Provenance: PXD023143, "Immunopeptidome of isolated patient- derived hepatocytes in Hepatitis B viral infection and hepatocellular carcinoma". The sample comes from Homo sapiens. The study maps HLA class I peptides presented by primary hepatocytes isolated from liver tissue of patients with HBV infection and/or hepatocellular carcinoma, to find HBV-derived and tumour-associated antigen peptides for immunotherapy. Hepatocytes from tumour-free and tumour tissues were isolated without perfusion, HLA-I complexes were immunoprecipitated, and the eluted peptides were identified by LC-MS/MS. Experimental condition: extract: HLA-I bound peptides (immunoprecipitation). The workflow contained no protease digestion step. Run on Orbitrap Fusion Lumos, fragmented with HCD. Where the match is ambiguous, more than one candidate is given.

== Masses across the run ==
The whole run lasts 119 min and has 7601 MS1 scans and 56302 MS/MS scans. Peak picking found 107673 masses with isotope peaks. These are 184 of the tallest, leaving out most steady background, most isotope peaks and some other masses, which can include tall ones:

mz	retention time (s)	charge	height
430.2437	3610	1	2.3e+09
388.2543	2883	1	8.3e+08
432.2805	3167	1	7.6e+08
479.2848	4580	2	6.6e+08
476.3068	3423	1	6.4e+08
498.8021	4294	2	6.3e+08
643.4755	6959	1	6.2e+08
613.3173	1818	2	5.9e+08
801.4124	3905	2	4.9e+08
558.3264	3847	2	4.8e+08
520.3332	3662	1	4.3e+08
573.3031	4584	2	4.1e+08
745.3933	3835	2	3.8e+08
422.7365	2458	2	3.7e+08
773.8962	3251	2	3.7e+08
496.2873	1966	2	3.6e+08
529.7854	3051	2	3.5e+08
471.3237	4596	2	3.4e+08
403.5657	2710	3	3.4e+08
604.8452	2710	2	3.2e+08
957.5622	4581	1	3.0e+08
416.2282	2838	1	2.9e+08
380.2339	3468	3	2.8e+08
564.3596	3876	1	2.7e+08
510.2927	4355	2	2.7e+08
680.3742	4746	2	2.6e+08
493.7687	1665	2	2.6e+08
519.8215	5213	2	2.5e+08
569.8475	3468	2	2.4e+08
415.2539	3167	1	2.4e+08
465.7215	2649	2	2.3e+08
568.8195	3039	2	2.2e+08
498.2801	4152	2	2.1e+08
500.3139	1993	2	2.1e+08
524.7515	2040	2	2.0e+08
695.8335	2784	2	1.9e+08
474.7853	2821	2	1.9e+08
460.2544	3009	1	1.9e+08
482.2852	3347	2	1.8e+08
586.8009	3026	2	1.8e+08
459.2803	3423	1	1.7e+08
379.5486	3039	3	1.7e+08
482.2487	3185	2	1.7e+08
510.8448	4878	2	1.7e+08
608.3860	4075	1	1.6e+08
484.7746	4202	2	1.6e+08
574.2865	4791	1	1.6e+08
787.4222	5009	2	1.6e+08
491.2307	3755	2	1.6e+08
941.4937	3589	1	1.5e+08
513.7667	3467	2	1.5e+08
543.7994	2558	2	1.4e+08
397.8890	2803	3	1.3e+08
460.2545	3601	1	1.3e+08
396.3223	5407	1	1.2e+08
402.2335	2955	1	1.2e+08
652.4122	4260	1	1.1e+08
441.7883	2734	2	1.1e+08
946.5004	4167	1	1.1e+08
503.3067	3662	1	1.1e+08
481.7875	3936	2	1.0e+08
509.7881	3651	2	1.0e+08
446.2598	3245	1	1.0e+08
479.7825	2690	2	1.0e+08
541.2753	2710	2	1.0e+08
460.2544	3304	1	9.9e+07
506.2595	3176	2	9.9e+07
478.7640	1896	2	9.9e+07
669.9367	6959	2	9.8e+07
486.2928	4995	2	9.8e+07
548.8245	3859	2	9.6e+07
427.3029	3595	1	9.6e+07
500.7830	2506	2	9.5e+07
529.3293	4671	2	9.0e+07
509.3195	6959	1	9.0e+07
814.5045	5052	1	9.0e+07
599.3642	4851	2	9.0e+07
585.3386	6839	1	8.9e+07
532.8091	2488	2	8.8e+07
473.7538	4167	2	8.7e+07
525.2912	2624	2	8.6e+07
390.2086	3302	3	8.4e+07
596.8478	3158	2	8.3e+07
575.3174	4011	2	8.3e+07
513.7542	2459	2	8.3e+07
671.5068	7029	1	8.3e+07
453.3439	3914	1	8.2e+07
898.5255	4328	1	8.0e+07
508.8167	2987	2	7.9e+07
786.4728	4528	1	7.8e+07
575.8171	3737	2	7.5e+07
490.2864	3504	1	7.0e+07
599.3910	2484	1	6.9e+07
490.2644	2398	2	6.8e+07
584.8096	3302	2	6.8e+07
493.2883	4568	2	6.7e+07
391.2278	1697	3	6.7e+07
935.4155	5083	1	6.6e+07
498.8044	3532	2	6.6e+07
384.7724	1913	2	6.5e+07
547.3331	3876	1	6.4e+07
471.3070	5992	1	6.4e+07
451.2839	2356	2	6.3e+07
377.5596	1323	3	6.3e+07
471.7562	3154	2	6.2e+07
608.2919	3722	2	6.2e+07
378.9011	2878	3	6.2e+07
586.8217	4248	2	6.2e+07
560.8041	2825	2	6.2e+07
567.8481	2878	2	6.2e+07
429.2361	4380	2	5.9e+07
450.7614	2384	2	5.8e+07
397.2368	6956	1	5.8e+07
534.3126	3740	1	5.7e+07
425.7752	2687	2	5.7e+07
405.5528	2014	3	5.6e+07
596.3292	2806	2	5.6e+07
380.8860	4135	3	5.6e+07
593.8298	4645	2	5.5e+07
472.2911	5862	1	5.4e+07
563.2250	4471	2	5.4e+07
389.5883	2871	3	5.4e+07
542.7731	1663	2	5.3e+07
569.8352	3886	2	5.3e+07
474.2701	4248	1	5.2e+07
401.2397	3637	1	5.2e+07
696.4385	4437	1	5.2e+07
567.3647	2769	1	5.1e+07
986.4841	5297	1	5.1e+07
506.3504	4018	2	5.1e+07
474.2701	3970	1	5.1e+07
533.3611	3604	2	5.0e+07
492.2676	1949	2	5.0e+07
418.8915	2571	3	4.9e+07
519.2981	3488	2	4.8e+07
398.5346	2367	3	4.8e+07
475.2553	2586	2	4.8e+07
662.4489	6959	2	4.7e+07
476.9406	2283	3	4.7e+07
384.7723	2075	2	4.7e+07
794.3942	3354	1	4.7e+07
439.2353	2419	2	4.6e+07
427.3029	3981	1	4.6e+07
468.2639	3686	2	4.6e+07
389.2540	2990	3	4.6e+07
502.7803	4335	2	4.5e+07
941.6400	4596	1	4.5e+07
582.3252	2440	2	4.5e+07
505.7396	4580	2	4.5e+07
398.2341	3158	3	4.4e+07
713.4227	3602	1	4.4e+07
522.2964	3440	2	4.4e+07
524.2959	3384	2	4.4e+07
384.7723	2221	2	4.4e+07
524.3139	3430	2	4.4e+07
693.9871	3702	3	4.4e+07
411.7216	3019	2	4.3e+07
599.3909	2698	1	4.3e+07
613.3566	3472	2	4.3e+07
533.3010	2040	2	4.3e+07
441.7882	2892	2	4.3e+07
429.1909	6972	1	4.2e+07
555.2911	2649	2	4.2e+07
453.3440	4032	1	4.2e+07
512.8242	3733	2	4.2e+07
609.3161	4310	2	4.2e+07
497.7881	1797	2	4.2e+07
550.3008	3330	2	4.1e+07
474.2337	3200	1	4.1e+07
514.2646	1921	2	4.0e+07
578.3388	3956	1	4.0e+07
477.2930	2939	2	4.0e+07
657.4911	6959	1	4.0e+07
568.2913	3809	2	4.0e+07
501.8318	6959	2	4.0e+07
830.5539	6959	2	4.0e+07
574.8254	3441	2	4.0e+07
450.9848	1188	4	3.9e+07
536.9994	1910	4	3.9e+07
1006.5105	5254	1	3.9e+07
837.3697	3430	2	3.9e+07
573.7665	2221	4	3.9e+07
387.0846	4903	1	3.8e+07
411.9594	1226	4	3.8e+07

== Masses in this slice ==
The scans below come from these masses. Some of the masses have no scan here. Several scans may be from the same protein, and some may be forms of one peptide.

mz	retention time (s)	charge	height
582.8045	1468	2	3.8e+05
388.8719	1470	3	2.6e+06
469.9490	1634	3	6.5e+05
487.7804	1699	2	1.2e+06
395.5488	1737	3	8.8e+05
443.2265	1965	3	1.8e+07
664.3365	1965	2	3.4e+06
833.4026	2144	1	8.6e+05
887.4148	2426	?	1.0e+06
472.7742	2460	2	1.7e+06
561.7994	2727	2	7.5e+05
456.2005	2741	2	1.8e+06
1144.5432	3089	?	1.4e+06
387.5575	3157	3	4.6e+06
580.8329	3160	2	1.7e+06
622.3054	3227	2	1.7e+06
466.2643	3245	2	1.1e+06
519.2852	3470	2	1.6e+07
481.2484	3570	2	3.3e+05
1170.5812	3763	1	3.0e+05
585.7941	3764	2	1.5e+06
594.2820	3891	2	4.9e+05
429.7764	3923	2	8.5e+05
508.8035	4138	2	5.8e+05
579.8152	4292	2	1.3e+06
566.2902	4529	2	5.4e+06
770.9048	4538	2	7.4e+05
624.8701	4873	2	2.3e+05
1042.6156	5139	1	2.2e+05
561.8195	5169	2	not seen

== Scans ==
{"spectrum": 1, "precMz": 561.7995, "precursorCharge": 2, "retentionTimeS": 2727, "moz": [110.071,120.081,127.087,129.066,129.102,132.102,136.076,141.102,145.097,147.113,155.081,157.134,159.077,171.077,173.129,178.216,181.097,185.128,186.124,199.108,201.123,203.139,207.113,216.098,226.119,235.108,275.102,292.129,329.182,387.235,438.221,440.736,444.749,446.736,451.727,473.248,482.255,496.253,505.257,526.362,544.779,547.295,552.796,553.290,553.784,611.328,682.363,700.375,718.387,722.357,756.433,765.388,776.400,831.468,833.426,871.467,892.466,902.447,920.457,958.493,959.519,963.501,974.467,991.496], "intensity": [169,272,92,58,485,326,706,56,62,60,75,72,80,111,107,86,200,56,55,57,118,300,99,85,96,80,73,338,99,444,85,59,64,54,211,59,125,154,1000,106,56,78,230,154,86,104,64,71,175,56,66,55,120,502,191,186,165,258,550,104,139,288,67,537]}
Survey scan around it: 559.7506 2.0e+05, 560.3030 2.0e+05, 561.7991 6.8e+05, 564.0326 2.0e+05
Peptide matches:
1. YQIRTNGSAL (confident, 99%)
Protein: Protein flightless-1 homolog (FLII, Q13045)
Marked peaks: [(132.102, "y1"), (136.076, "Y immonium"), (159.077, "internal-SA"), (185.128, "y2-18"), (203.139, "y2"), (216.098, "internal-TN"), (275.102, "b2-17"), (292.129, "b2"), (329.182, "y4-18"), (451.727, "b8-18(2+)"), (496.253, "b9(2+)"), (552.796, "p-18(2+)"), (553.290, "p-17(2+)"), (700.375, "y7-18"), (718.387, "y7"), (776.400, "b6"), (831.468, "y8"), (833.426, "b7"), (892.466, "a8"), (902.447, "b8-18"), (920.457, "b8"), (959.519, "y9"), (963.501, "a9"), (974.467, "b9-17"), (991.496, "b9")]

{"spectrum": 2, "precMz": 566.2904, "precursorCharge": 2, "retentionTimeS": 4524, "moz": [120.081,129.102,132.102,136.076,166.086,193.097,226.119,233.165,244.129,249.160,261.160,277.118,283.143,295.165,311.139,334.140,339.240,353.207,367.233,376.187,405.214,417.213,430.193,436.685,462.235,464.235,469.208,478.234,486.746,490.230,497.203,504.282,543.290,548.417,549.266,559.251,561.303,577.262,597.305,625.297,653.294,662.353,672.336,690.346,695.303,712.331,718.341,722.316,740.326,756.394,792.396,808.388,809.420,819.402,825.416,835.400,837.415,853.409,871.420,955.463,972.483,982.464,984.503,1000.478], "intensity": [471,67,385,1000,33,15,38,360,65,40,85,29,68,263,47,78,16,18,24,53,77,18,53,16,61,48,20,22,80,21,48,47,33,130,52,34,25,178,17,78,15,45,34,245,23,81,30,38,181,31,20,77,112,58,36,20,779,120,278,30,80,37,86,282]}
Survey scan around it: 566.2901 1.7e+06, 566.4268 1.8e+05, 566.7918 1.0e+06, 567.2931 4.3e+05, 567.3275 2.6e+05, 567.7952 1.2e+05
Peptide matches:
1. FLDKGEFYI (confident, 99%)
Protein: Ceruloplasmin (CP, P00450)
Marked peaks: [(120.081, "F immonium"), (132.102, "y1"), (136.076, "Y immonium"), (233.165, "a2"), (244.129, "b4-17(2+)"), (261.160, "b2"), (277.118, "internal-EF"), (283.143, "internal-FY-28"), (295.165, "y2"), (311.139, "internal-FY"), (334.140, "internal-GEF"), (376.187, "b3"), (430.193, "internal-DKGE"), (462.235, "internal-KGEF"), (497.203, "internal-GEFY"), (504.282, "b4"), (543.290, "b5-18"), (561.303, "b5"), (662.353, "a6"), (672.336, "b6-18"), (690.346, "b6"), (756.394, "y6"), (809.420, "a7"), (819.402, "b7-18"), (837.415, "b7"), (853.409, "y7-18"), (871.420, "y7"), (972.483, "a8"), (982.464, "b8-18"), (984.503, "y8"), (1000.478, "b8")]

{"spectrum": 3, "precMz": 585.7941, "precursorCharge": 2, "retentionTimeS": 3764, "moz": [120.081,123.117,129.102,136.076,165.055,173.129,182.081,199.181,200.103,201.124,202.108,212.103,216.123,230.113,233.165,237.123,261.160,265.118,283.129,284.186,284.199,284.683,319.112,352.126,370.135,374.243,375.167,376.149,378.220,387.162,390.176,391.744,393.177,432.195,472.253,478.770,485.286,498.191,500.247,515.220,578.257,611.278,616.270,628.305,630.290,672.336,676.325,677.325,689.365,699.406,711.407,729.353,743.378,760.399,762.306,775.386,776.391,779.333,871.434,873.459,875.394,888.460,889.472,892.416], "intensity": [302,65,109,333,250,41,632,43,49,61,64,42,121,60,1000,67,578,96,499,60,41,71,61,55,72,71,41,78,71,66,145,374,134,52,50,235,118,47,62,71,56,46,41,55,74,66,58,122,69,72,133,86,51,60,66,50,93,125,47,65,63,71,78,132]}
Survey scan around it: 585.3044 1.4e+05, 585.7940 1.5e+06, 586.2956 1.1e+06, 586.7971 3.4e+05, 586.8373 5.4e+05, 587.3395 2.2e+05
Peptide matches:
1. FIISNGGAQTY (confident, 99%)
Protein: Oxysterol-binding protein 1 (OSBP, P22059)
Marked peaks: [(120.081, "F immonium"), (136.076, "Y immonium"), (173.129, "internal-IS-28"), (182.081, "y1"), (200.103, "internal-AQ"), (201.124, "internal-IS"), (212.103, "internal-QT-18"), (230.113, "internal-QT"), (233.165, "a2"), (261.160, "b2"), (265.118, "y2-18"), (283.129, "y2"), (374.243, "b3"), (393.177, "y3-18"), (578.257, "y6-18"), (672.336, "b7-17"), (689.365, "b7"), (743.378, "b8-17"), (760.399, "b8"), (779.333, "y8-18"), (871.434, "b9-17"), (888.460, "b9"), (892.416, "y9-18")]

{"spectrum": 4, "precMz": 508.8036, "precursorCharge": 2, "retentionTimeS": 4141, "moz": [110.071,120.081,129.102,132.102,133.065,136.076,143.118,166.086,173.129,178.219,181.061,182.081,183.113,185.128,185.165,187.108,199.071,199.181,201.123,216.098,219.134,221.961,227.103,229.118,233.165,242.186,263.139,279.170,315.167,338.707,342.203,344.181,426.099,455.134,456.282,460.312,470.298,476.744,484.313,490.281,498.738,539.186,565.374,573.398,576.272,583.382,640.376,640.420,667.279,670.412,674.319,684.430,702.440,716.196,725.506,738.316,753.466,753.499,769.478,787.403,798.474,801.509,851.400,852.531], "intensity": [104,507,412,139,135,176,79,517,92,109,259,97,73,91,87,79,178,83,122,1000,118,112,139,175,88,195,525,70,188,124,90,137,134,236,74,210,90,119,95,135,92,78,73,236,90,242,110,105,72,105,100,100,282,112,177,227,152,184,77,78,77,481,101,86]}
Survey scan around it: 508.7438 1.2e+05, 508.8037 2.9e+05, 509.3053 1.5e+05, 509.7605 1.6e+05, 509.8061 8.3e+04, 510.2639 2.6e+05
Peptide matches:
1. SQVEIKLSL (confident, 99%)
Protein: Protein flightless-1 homolog (FLII, Q13045)
Marked peaks: [(132.102, "y1"), (199.071, "b2-17"), (201.123, "y2-18"), (216.098, "b2"), (219.134, "y2"), (315.167, "b3"), (342.203, "internal-VEI"), (456.282, "y8-18(2+)"), (460.312, "y4"), (470.298, "internal-VEIK"), (484.313, "internal-EIKL"), (573.398, "y5"), (684.430, "y6-18"), (702.440, "y6"), (798.474, "b7"), (801.509, "y7")]

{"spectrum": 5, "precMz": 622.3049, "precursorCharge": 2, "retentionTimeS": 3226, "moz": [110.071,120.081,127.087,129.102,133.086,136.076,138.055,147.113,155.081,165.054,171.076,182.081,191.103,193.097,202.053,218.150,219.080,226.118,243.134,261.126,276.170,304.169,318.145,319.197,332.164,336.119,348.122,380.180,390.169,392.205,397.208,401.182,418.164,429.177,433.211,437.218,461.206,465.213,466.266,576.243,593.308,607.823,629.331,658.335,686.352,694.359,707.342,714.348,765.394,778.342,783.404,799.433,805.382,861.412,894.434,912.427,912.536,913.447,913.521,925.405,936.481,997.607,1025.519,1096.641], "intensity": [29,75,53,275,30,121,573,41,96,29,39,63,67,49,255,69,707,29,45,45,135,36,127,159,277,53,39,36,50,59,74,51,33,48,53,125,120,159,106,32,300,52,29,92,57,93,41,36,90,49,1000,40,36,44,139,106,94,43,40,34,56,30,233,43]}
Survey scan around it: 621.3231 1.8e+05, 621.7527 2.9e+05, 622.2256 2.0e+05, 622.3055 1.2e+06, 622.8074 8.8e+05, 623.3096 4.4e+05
Peptide matches:
1. AM[Oxidation]IEPGYFKTA (confident, 99%)
Protein: Retinol dehydrogenase 16 (RDH16, O75452)
Marked peaks: [(120.081, "F immonium"), (136.076, "Y immonium"), (155.081, "b2-64"), (191.103, "y2"), (219.080, "b2"), (243.134, "internal-IE"), (261.126, "internal-M[Oxidation]I"), (276.170, "internal-FK"), (304.169, "a3"), (318.145, "internal-PGY"), (319.197, "y3"), (332.164, "b3"), (390.169, "internal-M[Oxidation]IE"), (392.205, "y7(2+)"), (397.208, "b4-64"), (433.211, "a4"), (461.206, "b4"), (465.213, "internal-PGYF"), (466.266, "y4"), (593.308, "internal-PGYFK"), (629.331, "y5"), (686.352, "y6"), (694.359, "internal-PGYFKT"), (714.348, "b7-64"), (765.394, "y7-18"), (778.342, "b7"), (783.404, "y7"), (861.412, "b8-64"), (894.434, "y8-18"), (925.405, "b8")]

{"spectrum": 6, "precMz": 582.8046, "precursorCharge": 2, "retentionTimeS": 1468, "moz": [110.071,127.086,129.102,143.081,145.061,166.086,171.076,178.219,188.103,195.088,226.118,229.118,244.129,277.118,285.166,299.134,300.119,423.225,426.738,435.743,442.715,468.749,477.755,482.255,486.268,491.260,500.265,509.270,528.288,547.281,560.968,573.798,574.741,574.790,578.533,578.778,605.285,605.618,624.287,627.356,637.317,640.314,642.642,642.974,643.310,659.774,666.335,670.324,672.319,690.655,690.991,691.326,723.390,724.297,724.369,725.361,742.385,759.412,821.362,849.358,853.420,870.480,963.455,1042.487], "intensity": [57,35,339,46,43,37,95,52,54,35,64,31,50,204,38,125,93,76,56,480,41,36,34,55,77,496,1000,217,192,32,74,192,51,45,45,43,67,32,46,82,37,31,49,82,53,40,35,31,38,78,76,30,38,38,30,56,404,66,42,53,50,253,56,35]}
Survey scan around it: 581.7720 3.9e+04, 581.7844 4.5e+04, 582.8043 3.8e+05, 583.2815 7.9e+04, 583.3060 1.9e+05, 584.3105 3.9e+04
Peptide matches:
1. RQKDVDKEF (confident, 99%)
Protein: Ceruloplasmin (CP, P00450)
Marked peaks: [(166.086, "y1"), (244.129, "internal-KD"), (277.118, "y2-18"), (285.166, "b2"), (423.225, "y3"), (426.738, "b7-18(2+)"), (435.743, "b7(2+)"), (491.260, "b8-18(2+)"), (500.265, "b8(2+)"), (528.288, "b4"), (573.798, "p-18(2+)"), (627.356, "b5"), (637.317, "y5"), (724.369, "b6-18"), (725.361, "b6-17"), (742.385, "b6"), (870.480, "b7")]

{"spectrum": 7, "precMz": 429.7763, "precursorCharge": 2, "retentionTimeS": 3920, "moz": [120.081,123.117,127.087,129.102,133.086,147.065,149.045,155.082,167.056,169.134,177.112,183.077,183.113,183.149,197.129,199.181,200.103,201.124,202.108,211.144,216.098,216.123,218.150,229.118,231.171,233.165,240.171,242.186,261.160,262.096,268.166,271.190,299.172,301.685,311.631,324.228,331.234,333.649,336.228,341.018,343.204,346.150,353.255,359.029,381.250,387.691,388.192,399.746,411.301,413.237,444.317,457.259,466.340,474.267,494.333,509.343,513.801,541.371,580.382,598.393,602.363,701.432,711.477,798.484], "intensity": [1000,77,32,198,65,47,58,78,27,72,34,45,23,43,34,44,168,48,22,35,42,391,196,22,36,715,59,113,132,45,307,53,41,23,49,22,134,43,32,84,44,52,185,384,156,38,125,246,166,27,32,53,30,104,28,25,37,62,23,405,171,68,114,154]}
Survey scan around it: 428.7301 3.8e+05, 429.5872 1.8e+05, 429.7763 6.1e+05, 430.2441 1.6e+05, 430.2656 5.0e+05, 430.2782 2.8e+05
Peptide matches:
1. FLGPIIKA (confident, 99%)
Protein: Ceruloplasmin (CP, P00450)
Marked peaks: [(120.081, "F immonium"), (201.124, "y2-17"), (218.150, "y2"), (233.165, "a2"), (261.160, "b2"), (268.166, "internal-LGP"), (271.190, "y5(2+)"), (324.228, "internal-PII"), (331.234, "y3"), (381.250, "internal-LGPI"), (444.317, "y4"), (541.371, "y5"), (598.393, "y6"), (711.477, "y7")]
Probable co-eluting peptide: FLLDPVKGERL/3 at m/z 429.59, with y4 474.267, y5 602.363, y6 701.432, y7 798.484

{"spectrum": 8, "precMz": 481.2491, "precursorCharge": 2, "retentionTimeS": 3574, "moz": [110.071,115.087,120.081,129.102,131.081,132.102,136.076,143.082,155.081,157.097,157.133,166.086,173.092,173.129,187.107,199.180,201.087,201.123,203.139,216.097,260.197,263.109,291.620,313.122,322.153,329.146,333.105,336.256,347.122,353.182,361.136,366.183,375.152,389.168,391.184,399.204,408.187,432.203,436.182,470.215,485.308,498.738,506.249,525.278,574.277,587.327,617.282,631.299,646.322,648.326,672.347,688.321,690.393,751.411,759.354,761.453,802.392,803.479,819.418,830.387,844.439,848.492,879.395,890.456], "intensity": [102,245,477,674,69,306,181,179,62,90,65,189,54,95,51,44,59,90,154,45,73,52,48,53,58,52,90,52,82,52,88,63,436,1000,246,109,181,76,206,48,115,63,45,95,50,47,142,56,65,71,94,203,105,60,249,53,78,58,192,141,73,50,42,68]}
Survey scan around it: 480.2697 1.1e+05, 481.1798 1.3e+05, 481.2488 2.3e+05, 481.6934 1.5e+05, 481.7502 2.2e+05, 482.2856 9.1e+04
Peptide matches:
1. AAFFHGQAL (confident, 99%)
Protein: Ceruloplasmin (CP, P00450)
Marked peaks: [(110.071, "H immonium"), (115.087, "a2"), (120.081, "F immonium"), (132.102, "y1"), (143.082, "b2"), (203.139, "y2"), (366.183, "internal-AFF"), (432.203, "internal-FFH"), (470.215, "internal-FHGQ"), (525.278, "y5"), (574.277, "b5"), (631.299, "b6"), (672.347, "y6"), (759.354, "b7"), (802.392, "y7-17"), (819.418, "y7"), (830.387, "b8"), (890.456, "y8")]

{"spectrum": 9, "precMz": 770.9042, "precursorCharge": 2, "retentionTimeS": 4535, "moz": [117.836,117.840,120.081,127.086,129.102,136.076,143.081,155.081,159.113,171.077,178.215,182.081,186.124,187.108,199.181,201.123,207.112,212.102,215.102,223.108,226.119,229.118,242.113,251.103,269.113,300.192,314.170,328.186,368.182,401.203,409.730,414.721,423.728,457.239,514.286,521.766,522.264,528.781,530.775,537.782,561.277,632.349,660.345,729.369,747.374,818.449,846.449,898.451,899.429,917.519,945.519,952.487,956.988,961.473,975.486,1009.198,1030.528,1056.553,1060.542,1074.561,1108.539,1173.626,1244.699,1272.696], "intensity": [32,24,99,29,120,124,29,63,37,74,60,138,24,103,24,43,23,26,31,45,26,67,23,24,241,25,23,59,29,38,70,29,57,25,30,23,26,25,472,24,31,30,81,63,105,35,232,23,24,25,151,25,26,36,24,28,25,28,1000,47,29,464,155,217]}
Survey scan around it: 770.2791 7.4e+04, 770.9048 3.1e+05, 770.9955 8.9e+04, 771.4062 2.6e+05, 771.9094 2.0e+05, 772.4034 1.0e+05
Peptide matches:
1. FQREVSVVDLVSY (confident, 99%)
Protein: UDP-glucuronosyltransferase 1A4 (UGT1A4, P22310)
Marked peaks: [(120.081, "F immonium"), (136.076, "Y immonium"), (159.113, "internal-VS-28"), (182.081, "y1"), (187.108, "internal-VS"), (201.123, "internal-EV-28"), (215.102, "internal-VD"), (229.118, "internal-EV"), (251.103, "y2-18"), (269.113, "y2"), (300.192, "internal-LVS"), (314.170, "internal-VVD"), (328.186, "internal-VDL"), (368.182, "y3"), (401.203, "internal-SVVD"), (414.721, "b7-18(2+)"), (423.728, "b7(2+)"), (521.766, "b9-18(2+)"), (522.264, "b9-17(2+)"), (530.775, "b9(2+)"), (561.277, "b4"), (632.349, "a5"), (660.345, "b5"), (729.369, "b6-18"), (747.374, "b6"), (818.449, "a7"), (846.449, "b7"), (917.519, "a8"), (945.519, "b8"), (1060.542, "b9"), (1173.626, "b10"), (1244.699, "a11"), (1272.696, "b11")]

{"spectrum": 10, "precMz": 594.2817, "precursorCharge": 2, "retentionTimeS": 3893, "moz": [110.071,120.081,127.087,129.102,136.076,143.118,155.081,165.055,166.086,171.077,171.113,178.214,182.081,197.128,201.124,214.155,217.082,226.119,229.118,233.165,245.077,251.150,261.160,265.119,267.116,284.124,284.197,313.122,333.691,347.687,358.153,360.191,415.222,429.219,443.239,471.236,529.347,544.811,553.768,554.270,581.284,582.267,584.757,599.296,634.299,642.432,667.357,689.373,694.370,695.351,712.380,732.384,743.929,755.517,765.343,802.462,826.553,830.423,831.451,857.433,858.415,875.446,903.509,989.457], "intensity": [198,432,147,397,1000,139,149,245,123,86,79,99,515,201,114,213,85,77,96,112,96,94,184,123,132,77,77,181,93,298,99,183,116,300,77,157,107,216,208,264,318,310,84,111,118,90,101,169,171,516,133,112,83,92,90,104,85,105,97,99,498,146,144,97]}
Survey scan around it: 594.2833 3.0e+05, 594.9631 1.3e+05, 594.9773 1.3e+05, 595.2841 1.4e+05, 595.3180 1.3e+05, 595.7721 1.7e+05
Peptide matches:
1. QLYGHIYMY (confident, 99%)
Protein: Urocanate hydratase (UROC1, Q96N76)
Marked peaks: [(110.071, "H immonium"), (136.076, "Y immonium"), (182.081, "y1"), (214.155, "a2"), (251.150, "internal-HI"), (313.122, "y2"), (347.687, "b6-18(2+)"), (358.153, "internal-YGH"), (429.219, "b7-18(2+)"), (471.236, "internal-LYGH"), (581.284, "b5-18"), (582.267, "b5-17"), (599.296, "b5"), (694.370, "b6-18"), (695.351, "b6-17"), (712.380, "b6"), (857.433, "b7-18"), (858.415, "b7-17"), (875.446, "b7"), (989.457, "b8-17")]

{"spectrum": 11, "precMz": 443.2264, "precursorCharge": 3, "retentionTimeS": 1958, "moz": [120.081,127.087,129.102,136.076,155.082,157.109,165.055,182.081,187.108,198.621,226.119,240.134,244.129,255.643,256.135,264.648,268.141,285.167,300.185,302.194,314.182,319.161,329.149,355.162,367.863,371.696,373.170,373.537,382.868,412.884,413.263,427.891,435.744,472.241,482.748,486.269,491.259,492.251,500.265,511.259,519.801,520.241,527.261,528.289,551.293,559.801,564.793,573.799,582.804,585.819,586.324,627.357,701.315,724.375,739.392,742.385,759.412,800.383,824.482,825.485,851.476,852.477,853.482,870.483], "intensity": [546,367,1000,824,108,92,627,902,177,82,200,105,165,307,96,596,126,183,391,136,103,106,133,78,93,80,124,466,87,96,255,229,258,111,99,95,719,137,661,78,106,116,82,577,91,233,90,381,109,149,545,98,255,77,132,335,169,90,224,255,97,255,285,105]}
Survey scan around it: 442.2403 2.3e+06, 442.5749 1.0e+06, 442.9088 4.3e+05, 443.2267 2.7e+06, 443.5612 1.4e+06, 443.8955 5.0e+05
Against scan 6, this peptide measures about 163.06 Da heavier. Recurring here: scan 6's b2, b4, b5, b6, b7, b7(2+) and b8(2+). Moved by the same mass: scan 6's y1 to 329.149 (y2 here), y5 to 800.383 (y6 here).
Peptide matches:
1. RQKDVDKEFY (confident, 99%)
Protein: Ceruloplasmin (CP, P00450)
Marked peaks: [(120.081, "F immonium"), (136.076, "Y immonium"), (182.081, "y1"), (198.621, "b3-17(2+)"), (244.129, "internal-KD"), (255.643, "b4-18(2+)"), (256.135, "b4-17(2+)"), (264.648, "b4(2+)"), (268.141, "b2-17"), (285.167, "b2"), (314.182, "b5(2+)"), (329.149, "y2"), (355.162, "internal-DKE-18"), (371.696, "b6(2+)"), (373.170, "internal-DKE"), (413.263, "b3"), (435.744, "b7(2+)"), (472.241, "internal-VDKE"), (491.259, "b8-18(2+)"), (500.265, "b8(2+)"), (511.259, "b4-17"), (520.241, "internal-DKEF"), (528.289, "b4"), (564.793, "b9-18(2+)"), (573.799, "b9(2+)"), (627.357, "b5"), (701.315, "y5"), (724.375, "b6-18"), (742.385, "b6"), (800.383, "y6"), (852.477, "b7-18"), (870.483, "b7")]

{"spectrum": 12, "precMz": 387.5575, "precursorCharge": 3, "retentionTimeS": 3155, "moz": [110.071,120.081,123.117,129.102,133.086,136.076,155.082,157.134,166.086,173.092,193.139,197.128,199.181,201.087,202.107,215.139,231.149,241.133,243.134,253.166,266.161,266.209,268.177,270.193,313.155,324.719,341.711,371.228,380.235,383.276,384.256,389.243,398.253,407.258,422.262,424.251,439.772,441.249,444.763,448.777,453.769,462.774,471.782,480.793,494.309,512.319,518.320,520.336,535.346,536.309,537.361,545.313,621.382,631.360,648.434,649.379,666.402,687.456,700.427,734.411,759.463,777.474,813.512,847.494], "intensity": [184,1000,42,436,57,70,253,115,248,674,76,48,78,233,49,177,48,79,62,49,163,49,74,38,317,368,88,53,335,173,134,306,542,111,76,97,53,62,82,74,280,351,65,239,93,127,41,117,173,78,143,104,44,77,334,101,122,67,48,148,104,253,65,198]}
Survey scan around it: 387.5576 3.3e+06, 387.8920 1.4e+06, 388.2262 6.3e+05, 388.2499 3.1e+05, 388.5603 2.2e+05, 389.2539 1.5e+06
Peptide matches:
1. AELLRHKFF (confident, 99%)
Protein: Serine/threonine-protein kinase OSR1 (OXSR1, O95747)
Marked peaks: [(110.071, "H immonium"), (120.081, "F immonium"), (166.086, "y1"), (173.092, "a2"), (201.087, "b2"), (313.155, "y2"), (383.276, "internal-LLR"), (422.262, "internal-RHK"), (424.251, "y6(2+)"), (441.249, "y3"), (480.793, "y7(2+)"), (512.319, "internal-ELLR"), (520.336, "internal-LLRH"), (535.346, "internal-LRHK"), (536.309, "y8-18(2+)"), (545.313, "y8(2+)"), (734.411, "y5"), (847.494, "y6")]

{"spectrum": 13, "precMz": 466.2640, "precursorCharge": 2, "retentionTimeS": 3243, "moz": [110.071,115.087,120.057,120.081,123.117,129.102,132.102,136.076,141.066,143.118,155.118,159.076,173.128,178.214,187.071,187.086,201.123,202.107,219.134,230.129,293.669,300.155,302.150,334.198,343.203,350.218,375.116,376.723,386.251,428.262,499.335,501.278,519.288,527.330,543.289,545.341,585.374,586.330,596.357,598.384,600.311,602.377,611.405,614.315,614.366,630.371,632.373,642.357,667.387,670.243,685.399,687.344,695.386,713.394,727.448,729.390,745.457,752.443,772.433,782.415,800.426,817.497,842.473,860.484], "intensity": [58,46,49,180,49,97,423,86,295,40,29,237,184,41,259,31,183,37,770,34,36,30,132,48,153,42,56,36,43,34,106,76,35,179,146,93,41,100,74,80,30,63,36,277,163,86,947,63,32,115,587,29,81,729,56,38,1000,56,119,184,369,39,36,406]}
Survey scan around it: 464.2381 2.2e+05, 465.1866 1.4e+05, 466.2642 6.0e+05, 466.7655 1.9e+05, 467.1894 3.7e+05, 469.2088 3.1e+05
Peptide matches:
1. ADLSRAVSL (confident, 99%)
Protein: Poly(A) RNA polymerase GLD2 (TENT2, Q6PIY7)
Marked peaks: [(132.102, "y1"), (159.076, "a2"), (187.071, "b2"), (201.123, "y2-18"), (219.134, "y2"), (300.155, "b3"), (428.262, "internal-LSRA"), (527.330, "y5-18"), (543.289, "b5"), (545.341, "y5"), (614.366, "y6-18"), (632.373, "y6"), (685.399, "a7"), (695.386, "b7-18"), (713.394, "b7"), (727.448, "y7-18"), (745.457, "y7"), (772.433, "a8"), (782.415, "b8-18"), (800.426, "b8"), (842.473, "y8-18"), (860.484, "y8")]

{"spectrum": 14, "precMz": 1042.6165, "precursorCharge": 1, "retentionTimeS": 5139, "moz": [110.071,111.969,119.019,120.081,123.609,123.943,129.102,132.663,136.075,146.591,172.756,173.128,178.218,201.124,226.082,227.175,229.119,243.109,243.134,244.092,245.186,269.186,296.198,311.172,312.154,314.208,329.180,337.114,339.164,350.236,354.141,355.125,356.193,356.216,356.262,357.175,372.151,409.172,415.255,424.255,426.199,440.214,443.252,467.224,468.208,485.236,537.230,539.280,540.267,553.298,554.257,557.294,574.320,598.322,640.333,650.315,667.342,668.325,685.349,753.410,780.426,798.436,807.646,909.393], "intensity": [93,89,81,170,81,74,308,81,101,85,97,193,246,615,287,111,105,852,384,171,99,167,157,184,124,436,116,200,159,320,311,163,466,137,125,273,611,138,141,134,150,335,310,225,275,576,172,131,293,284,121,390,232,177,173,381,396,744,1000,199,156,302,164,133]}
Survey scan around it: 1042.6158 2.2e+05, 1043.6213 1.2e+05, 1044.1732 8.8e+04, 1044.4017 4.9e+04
Peptide matches:
1. SLIENQILL (likely, 75%)
2. LSQIDQILI (unlikely, 25%)
Different peptides fit this precursor.
Protein: Protein WWC2 (WWC2, Q6AWC2), if the peptide is right
Marked peaks under the best match: [(173.128, "a2"), (201.124, "b2"), (227.175, "y2-18"), (245.186, "y2"), (314.208, "b3"), (339.164, "internal-IEN-18"), (354.141, "internal-ENQ-18"), (356.193, "internal-NQI"), (356.216, "internal-LIE"), (357.175, "internal-IEN"), (372.151, "internal-ENQ"), (415.255, "a4"), (443.252, "b4"), (485.236, "internal-IENQ"), (539.280, "b5-18"), (540.267, "b5-17"), (557.294, "b5"), (667.342, "b6-18"), (668.325, "b6-17"), (685.349, "b6"), (780.426, "b7-18"), (798.436, "b7")]

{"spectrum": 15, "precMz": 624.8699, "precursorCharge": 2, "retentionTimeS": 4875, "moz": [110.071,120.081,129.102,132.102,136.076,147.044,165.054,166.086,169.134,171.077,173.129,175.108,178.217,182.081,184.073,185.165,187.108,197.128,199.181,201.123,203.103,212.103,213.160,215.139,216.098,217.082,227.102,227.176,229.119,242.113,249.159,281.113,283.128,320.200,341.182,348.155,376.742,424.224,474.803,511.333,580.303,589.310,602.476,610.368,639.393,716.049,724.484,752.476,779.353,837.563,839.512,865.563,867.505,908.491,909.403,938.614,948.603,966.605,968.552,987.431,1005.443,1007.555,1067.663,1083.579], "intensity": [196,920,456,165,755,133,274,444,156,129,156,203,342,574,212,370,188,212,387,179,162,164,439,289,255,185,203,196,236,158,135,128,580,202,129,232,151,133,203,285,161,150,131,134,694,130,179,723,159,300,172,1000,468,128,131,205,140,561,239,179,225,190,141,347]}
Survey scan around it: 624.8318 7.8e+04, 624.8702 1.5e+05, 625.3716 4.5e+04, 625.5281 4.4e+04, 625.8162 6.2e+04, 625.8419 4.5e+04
Peptide matches:
1. RQLLQLLTTY (confident, 99%)
Protein: E3 ubiquitin-protein ligase UBR4 (UBR4, Q5T4S7)
Marked peaks: [(136.076, "Y immonium"), (182.081, "y1"), (283.128, "y2"), (320.200, "b5(2+)"), (376.742, "b6(2+)"), (474.803, "b8-18(2+)"), (511.333, "b4"), (639.393, "b5"), (724.484, "a6"), (752.476, "b6"), (837.563, "a7"), (865.563, "b7"), (938.614, "a8"), (948.603, "b8-18"), (966.605, "b8"), (1067.663, "b9")]

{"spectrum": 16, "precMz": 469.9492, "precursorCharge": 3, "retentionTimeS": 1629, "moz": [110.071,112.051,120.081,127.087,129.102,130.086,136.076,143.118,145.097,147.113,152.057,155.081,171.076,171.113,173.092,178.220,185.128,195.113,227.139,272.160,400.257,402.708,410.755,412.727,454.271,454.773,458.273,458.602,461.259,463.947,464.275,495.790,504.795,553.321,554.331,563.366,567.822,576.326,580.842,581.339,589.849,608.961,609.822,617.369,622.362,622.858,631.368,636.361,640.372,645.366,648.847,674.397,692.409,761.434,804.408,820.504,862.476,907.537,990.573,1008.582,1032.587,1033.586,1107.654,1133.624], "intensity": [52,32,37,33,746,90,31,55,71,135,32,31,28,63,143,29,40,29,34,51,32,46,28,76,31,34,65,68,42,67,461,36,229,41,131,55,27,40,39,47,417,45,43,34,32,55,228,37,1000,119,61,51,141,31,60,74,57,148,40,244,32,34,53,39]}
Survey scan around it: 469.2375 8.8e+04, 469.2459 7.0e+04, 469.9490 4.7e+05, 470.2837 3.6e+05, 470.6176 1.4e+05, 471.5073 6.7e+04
Peptide matches:
1. KTAVTSKERFLK (confident, 99%)
Protein: Retinol dehydrogenase 16 (RDH16, O75452)
Marked peaks: [(120.081, "F immonium"), (129.102, "y1-18"), (130.086, "y1-17"), (143.118, "internal-AV-28"), (145.097, "internal-TA-28"), (147.113, "y1"), (155.081, "internal-TA-18"), (171.113, "internal-AV"), (173.092, "internal-TA"), (272.160, "internal-TAV"), (400.257, "b4"), (410.755, "y6(2+)"), (454.271, "y7(2+)"), (454.773, "y7(2+) iso1"), (463.947, "p-18(3+)"), (464.275, "p-17(3+)"), (495.790, "y8-18(2+)"), (504.795, "y8(2+)"), (554.331, "y9(2+)"), (563.366, "y4"), (580.842, "y10-18(2+)"), (581.339, "y10-17(2+)"), (589.849, "y10(2+)"), (622.362, "b11-18(2+)"), (622.858, "b11-17(2+)"), (631.368, "b11(2+)"), (640.372, "y11(2+)"), (674.397, "y5-18"), (692.409, "y5"), (820.504, "y6"), (907.537, "y7"), (990.573, "y8-18"), (1008.582, "y8"), (1107.654, "y9")]

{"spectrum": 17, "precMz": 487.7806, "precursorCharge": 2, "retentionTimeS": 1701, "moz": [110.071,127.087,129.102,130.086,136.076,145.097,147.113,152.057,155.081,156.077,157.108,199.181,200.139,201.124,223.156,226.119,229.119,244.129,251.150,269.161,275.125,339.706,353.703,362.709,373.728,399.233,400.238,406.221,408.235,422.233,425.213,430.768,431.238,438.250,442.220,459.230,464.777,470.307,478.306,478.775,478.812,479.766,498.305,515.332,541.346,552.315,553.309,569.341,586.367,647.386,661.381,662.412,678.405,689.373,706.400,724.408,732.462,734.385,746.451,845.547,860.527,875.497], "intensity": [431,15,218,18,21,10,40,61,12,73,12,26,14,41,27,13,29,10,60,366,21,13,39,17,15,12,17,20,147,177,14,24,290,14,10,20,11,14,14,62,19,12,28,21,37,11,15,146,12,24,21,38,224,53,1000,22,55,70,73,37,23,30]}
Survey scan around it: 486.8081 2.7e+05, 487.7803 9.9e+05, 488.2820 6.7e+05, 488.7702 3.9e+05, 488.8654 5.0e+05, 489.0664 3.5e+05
Peptide matches:
1. RELVAHHL (confident, 99%)
Protein: Cyclin-I (CCNI, Q14094)
Marked peaks: [(110.071, "H immonium"), (251.150, "y2-18"), (269.161, "y2"), (275.125, "internal-HH"), (353.703, "b6(2+)"), (399.233, "b3"), (406.221, "y3"), (422.233, "b7(2+)"), (470.307, "a4"), (478.775, "p-18(2+)"), (498.305, "b4"), (541.346, "a5"), (552.315, "b5-17"), (569.341, "b5"), (678.405, "a6"), (689.373, "b6-17"), (706.400, "b6")]

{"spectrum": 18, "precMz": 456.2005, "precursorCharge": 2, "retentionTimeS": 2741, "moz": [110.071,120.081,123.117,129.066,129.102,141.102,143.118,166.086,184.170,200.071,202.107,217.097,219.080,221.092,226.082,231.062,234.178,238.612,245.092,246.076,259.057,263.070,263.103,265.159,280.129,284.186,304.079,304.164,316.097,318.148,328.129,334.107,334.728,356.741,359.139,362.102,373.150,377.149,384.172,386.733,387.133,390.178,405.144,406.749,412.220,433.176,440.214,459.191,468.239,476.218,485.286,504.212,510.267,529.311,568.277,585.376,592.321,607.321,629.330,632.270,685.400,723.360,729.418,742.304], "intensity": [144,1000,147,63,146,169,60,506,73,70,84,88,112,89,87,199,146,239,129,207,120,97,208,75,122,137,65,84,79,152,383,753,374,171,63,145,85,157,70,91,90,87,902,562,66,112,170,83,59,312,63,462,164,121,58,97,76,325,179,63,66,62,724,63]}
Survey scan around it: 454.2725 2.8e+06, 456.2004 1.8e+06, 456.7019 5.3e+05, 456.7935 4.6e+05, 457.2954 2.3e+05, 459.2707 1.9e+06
Peptide matches:
1. ADM[Oxidation]AVQNF (confident, 99%)
Protein: Urocanate hydratase (UROC1, Q96N76)
Marked peaks: [(120.081, "F immonium"), (166.086, "y1"), (263.103, "y2-17"), (280.129, "y2"), (316.097, "b3-18"), (318.148, "internal-M[Oxidation]AV"), (334.107, "b3"), (377.149, "a4"), (387.133, "b4-18"), (390.178, "y3-18"), (405.144, "b4"), (433.176, "internal-DM[Oxidation]AV"), (440.214, "b5-64"), (476.218, "a5"), (504.212, "b5"), (568.277, "b6-64"), (632.270, "b6")]

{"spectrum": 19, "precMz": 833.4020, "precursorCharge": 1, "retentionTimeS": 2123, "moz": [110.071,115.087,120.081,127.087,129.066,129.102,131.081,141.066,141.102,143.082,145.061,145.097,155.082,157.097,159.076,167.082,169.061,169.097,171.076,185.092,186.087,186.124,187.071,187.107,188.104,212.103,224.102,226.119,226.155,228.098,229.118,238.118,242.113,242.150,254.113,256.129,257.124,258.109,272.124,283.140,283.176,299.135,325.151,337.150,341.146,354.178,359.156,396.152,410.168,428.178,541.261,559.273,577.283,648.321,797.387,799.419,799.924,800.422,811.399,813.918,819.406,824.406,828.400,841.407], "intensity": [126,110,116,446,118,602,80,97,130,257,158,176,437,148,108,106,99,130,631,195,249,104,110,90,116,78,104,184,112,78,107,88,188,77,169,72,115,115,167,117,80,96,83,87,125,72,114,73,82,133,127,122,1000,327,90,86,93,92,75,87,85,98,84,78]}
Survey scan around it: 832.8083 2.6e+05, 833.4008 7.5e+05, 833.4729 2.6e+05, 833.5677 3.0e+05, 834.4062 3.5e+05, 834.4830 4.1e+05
Peptide matches:
1. GQAPSSSSL (probable, 90%)
Protein: E3 ubiquitin-protein ligase UBR4 (UBR4, Q5T4S7)
Marked peaks: [(186.087, "b2"), (257.124, "b3"), (337.150, "b4-17"), (354.178, "b4"), (559.273, "y6-18"), (577.283, "y6"), (648.321, "y7")]

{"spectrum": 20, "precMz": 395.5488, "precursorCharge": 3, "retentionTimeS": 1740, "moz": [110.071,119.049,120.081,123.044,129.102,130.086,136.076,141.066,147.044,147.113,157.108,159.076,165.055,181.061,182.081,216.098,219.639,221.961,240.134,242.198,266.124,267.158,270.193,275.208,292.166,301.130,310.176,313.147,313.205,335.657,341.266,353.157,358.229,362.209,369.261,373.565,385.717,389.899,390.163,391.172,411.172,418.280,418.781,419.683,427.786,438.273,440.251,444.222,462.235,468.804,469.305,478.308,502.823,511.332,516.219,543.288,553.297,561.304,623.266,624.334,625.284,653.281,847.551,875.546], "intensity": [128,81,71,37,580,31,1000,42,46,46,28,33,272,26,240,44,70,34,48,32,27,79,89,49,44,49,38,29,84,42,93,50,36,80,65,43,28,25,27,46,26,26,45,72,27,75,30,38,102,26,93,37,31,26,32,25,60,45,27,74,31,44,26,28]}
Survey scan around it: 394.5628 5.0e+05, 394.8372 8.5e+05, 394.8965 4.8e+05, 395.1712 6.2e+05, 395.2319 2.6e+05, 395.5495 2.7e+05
Peptide matches:
1. GEKFVADYKK (confident, 99%)
Protein: Retinol dehydrogenase 16 (RDH16, O75452)
Marked peaks: [(120.081, "F immonium"), (129.102, "y1-18"), (130.086, "y1-17"), (136.076, "Y immonium"), (147.113, "y1"), (159.076, "a2"), (219.639, "y3(2+)"), (275.208, "y2"), (362.209, "y6(2+)"), (438.273, "y3"), (444.222, "b4-18"), (462.235, "b4"), (543.288, "b5-18"), (553.297, "y4"), (561.304, "b5"), (624.334, "y5")]

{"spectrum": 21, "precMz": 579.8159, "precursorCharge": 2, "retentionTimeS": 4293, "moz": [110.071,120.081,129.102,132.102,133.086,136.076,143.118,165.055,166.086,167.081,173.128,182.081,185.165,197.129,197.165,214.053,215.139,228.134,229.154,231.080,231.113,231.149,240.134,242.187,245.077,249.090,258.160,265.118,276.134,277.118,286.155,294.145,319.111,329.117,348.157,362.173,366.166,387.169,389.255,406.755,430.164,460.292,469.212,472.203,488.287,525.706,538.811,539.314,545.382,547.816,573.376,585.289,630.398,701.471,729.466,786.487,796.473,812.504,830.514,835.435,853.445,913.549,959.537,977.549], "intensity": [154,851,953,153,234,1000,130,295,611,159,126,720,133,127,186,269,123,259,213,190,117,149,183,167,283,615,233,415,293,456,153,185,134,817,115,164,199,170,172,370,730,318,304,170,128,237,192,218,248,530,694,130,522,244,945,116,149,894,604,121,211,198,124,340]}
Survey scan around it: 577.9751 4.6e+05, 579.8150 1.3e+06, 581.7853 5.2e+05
Peptide matches:
1. KLFALGVTM[Oxidation]Y (confident, 99%)
Protein: Urocanate hydratase (UROC1, Q96N76)
Marked peaks: [(120.081, "F immonium"), (136.076, "Y immonium"), (182.081, "y1"), (231.080, "internal-TM[Oxidation]-18"), (242.187, "b2"), (249.090, "internal-TM[Oxidation]"), (265.118, "y2-64"), (329.117, "y2"), (348.157, "internal-VTM[Oxidation]"), (366.166, "y3-64"), (389.255, "b3"), (406.755, "b8-18(2+)"), (430.164, "y3"), (460.292, "b4"), (545.382, "a5"), (547.816, "p-64(2+)"), (573.376, "b5"), (630.398, "b6"), (701.471, "a7"), (729.466, "b7"), (812.504, "b8-18"), (830.514, "b8"), (853.445, "y8-64"), (913.549, "b9-64"), (959.537, "b9-18"), (977.549, "b9")]

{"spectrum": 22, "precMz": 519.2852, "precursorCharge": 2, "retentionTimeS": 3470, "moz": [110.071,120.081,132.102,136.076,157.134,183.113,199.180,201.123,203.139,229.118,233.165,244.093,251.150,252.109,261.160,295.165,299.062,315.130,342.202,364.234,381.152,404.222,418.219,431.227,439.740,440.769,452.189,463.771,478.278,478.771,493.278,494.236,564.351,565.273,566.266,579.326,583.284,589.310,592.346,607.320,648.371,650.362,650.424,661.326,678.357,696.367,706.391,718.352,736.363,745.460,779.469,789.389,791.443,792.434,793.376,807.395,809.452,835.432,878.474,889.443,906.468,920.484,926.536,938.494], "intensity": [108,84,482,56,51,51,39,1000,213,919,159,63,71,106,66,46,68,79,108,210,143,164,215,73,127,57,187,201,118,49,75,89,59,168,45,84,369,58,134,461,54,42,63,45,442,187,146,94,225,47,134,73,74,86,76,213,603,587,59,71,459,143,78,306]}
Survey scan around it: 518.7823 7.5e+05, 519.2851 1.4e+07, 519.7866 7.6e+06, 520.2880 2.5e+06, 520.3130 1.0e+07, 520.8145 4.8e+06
Peptide matches:
1. VELLHNEAL (confident, 99%)
Protein: UDP-glucuronosyltransferase 1A4 (UGT1A4, P22310) (or a close relative)
Marked peaks: [(110.071, "H immonium"), (132.102, "y1"), (201.123, "a2"), (203.139, "y2"), (229.118, "b2"), (244.093, "internal-NE"), (251.150, "internal-LH"), (252.109, "internal-HN"), (315.130, "internal-NEA"), (342.202, "b3"), (364.234, "internal-LLH"), (381.152, "internal-HNE"), (418.219, "b7(2+)"), (452.189, "internal-HNEA"), (478.278, "internal-LLHN"), (493.278, "internal-ELLH"), (494.236, "internal-LHNE"), (564.351, "a5"), (565.273, "y5-18"), (583.284, "y5"), (592.346, "b5"), (678.357, "y6-18"), (696.367, "y6"), (706.391, "b6"), (791.443, "y7-18"), (809.452, "y7"), (835.432, "b7"), (878.474, "a8"), (889.443, "b8-17"), (906.468, "b8"), (920.484, "y8-18"), (938.494, "y8")]

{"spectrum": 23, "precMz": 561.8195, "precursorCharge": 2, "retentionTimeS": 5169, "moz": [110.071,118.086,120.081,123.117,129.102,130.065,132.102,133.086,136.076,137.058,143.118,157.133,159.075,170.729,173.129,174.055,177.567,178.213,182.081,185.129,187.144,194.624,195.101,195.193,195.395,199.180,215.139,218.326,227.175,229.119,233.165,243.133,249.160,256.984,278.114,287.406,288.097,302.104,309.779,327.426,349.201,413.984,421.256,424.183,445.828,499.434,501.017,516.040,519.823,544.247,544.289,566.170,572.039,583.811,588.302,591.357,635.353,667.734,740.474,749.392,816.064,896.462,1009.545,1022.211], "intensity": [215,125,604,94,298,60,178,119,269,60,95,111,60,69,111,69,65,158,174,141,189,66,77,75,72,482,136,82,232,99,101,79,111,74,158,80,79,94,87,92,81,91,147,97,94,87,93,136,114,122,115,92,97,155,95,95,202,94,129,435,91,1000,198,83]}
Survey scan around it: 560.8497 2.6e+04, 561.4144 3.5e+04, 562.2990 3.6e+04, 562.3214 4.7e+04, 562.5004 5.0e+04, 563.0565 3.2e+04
Peptide matches:
1. ILFNDVFRV (confident, 99%)
Protein: Protein WWC2 (WWC2, Q6AWC2)
Marked peaks: [(118.086, "y1"), (120.081, "F immonium"), (199.180, "a2"), (227.175, "b2"), (421.256, "y3"), (635.353, "y5"), (749.392, "y6"), (896.462, "y7"), (1009.545, "y8")]

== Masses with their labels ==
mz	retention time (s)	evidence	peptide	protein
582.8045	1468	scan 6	RQKDVDKEF	CP
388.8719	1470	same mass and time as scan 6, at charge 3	RQKDVDKEF	CP
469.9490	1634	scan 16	KTAVTSKERFLK	RDH16
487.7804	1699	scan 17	RELVAHHL	CCNI
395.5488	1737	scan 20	GEKFVADYKK	RDH16
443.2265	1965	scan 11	RQKDVDKEFY	CP
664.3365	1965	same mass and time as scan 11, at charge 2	RQKDVDKEFY	CP
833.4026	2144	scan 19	GQAPSSSSL	UBR4
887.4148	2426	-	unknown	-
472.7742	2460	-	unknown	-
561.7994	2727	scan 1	YQIRTNGSAL	FLII
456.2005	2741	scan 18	ADM[Oxidation]AVQNF	UROC1
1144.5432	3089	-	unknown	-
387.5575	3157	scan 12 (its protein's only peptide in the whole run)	AELLRHKFF	OXSR1 (rests on one peptide)
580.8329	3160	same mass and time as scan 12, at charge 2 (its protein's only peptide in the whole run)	AELLRHKFF	OXSR1 (rests on one peptide)
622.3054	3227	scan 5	AM[Oxidation]IEPGYFKTA	RDH16
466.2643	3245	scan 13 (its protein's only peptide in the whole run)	ADLSRAVSL	TENT2 (rests on one peptide)
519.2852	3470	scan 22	VELLHNEAL	UGT1A4 (or a close relative)
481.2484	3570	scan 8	AAFFHGQAL	CP
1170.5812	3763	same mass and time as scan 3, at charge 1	FIISNGGAQTY	OSBP
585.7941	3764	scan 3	FIISNGGAQTY	OSBP
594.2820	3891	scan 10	QLYGHIYMY	UROC1
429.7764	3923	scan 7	FLGPIIKA	CP
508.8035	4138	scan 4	SQVEIKLSL	FLII
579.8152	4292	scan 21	KLFALGVTM[Oxidation]Y	UROC1
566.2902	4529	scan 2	FLDKGEFYI	CP
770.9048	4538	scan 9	FQREVSVVDLVSY	UGT1A4
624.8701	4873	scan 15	RQLLQLLTTY	UBR4
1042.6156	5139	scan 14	SLIENQILL (uncertain)	WWC2, if the peptide is right
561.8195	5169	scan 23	ILFNDVFRV	WWC2

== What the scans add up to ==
- Scans 1 and 4: 2 peptides of Protein flightless-1 homolog (FLII, Q13045). These scans cover residues 1057-1066 and 1213-1221 of its 1269 residues.
- Scans 2, 6, 7, 8 and 11: 5 peptides of Ceruloplasmin (CP, P00450). These scans cover residues 92-99, 296-304, 570-579 and 767-775 of its 1065 residues.
- Scans 5, 16 and 20: 3 peptides of Retinol dehydrogenase 16 (RDH16, O75452). These scans cover residues 202-221 and 239-248 of its 317 residues.
- Scans 9 and 22: 2 peptides of UDP-glucuronosyltransferase 1A4 (UGT1A4, P22310). These scans cover residues 129-137 and 239-251 of its 534 residues. 1 of the peptides could also come from a close relative.
- Scans 10, 18 and 21: 3 peptides of Urocanate hydratase (UROC1, Q96N76). These scans cover residues 69-77, 193-202 and 569-576 of its 676 residues.
- Scans 15 and 19: 2 peptides of E3 ubiquitin-protein ligase UBR4 (UBR4, Q5T4S7). These scans cover residues 1489-1498 and 2845-2853 of its 5183 residues.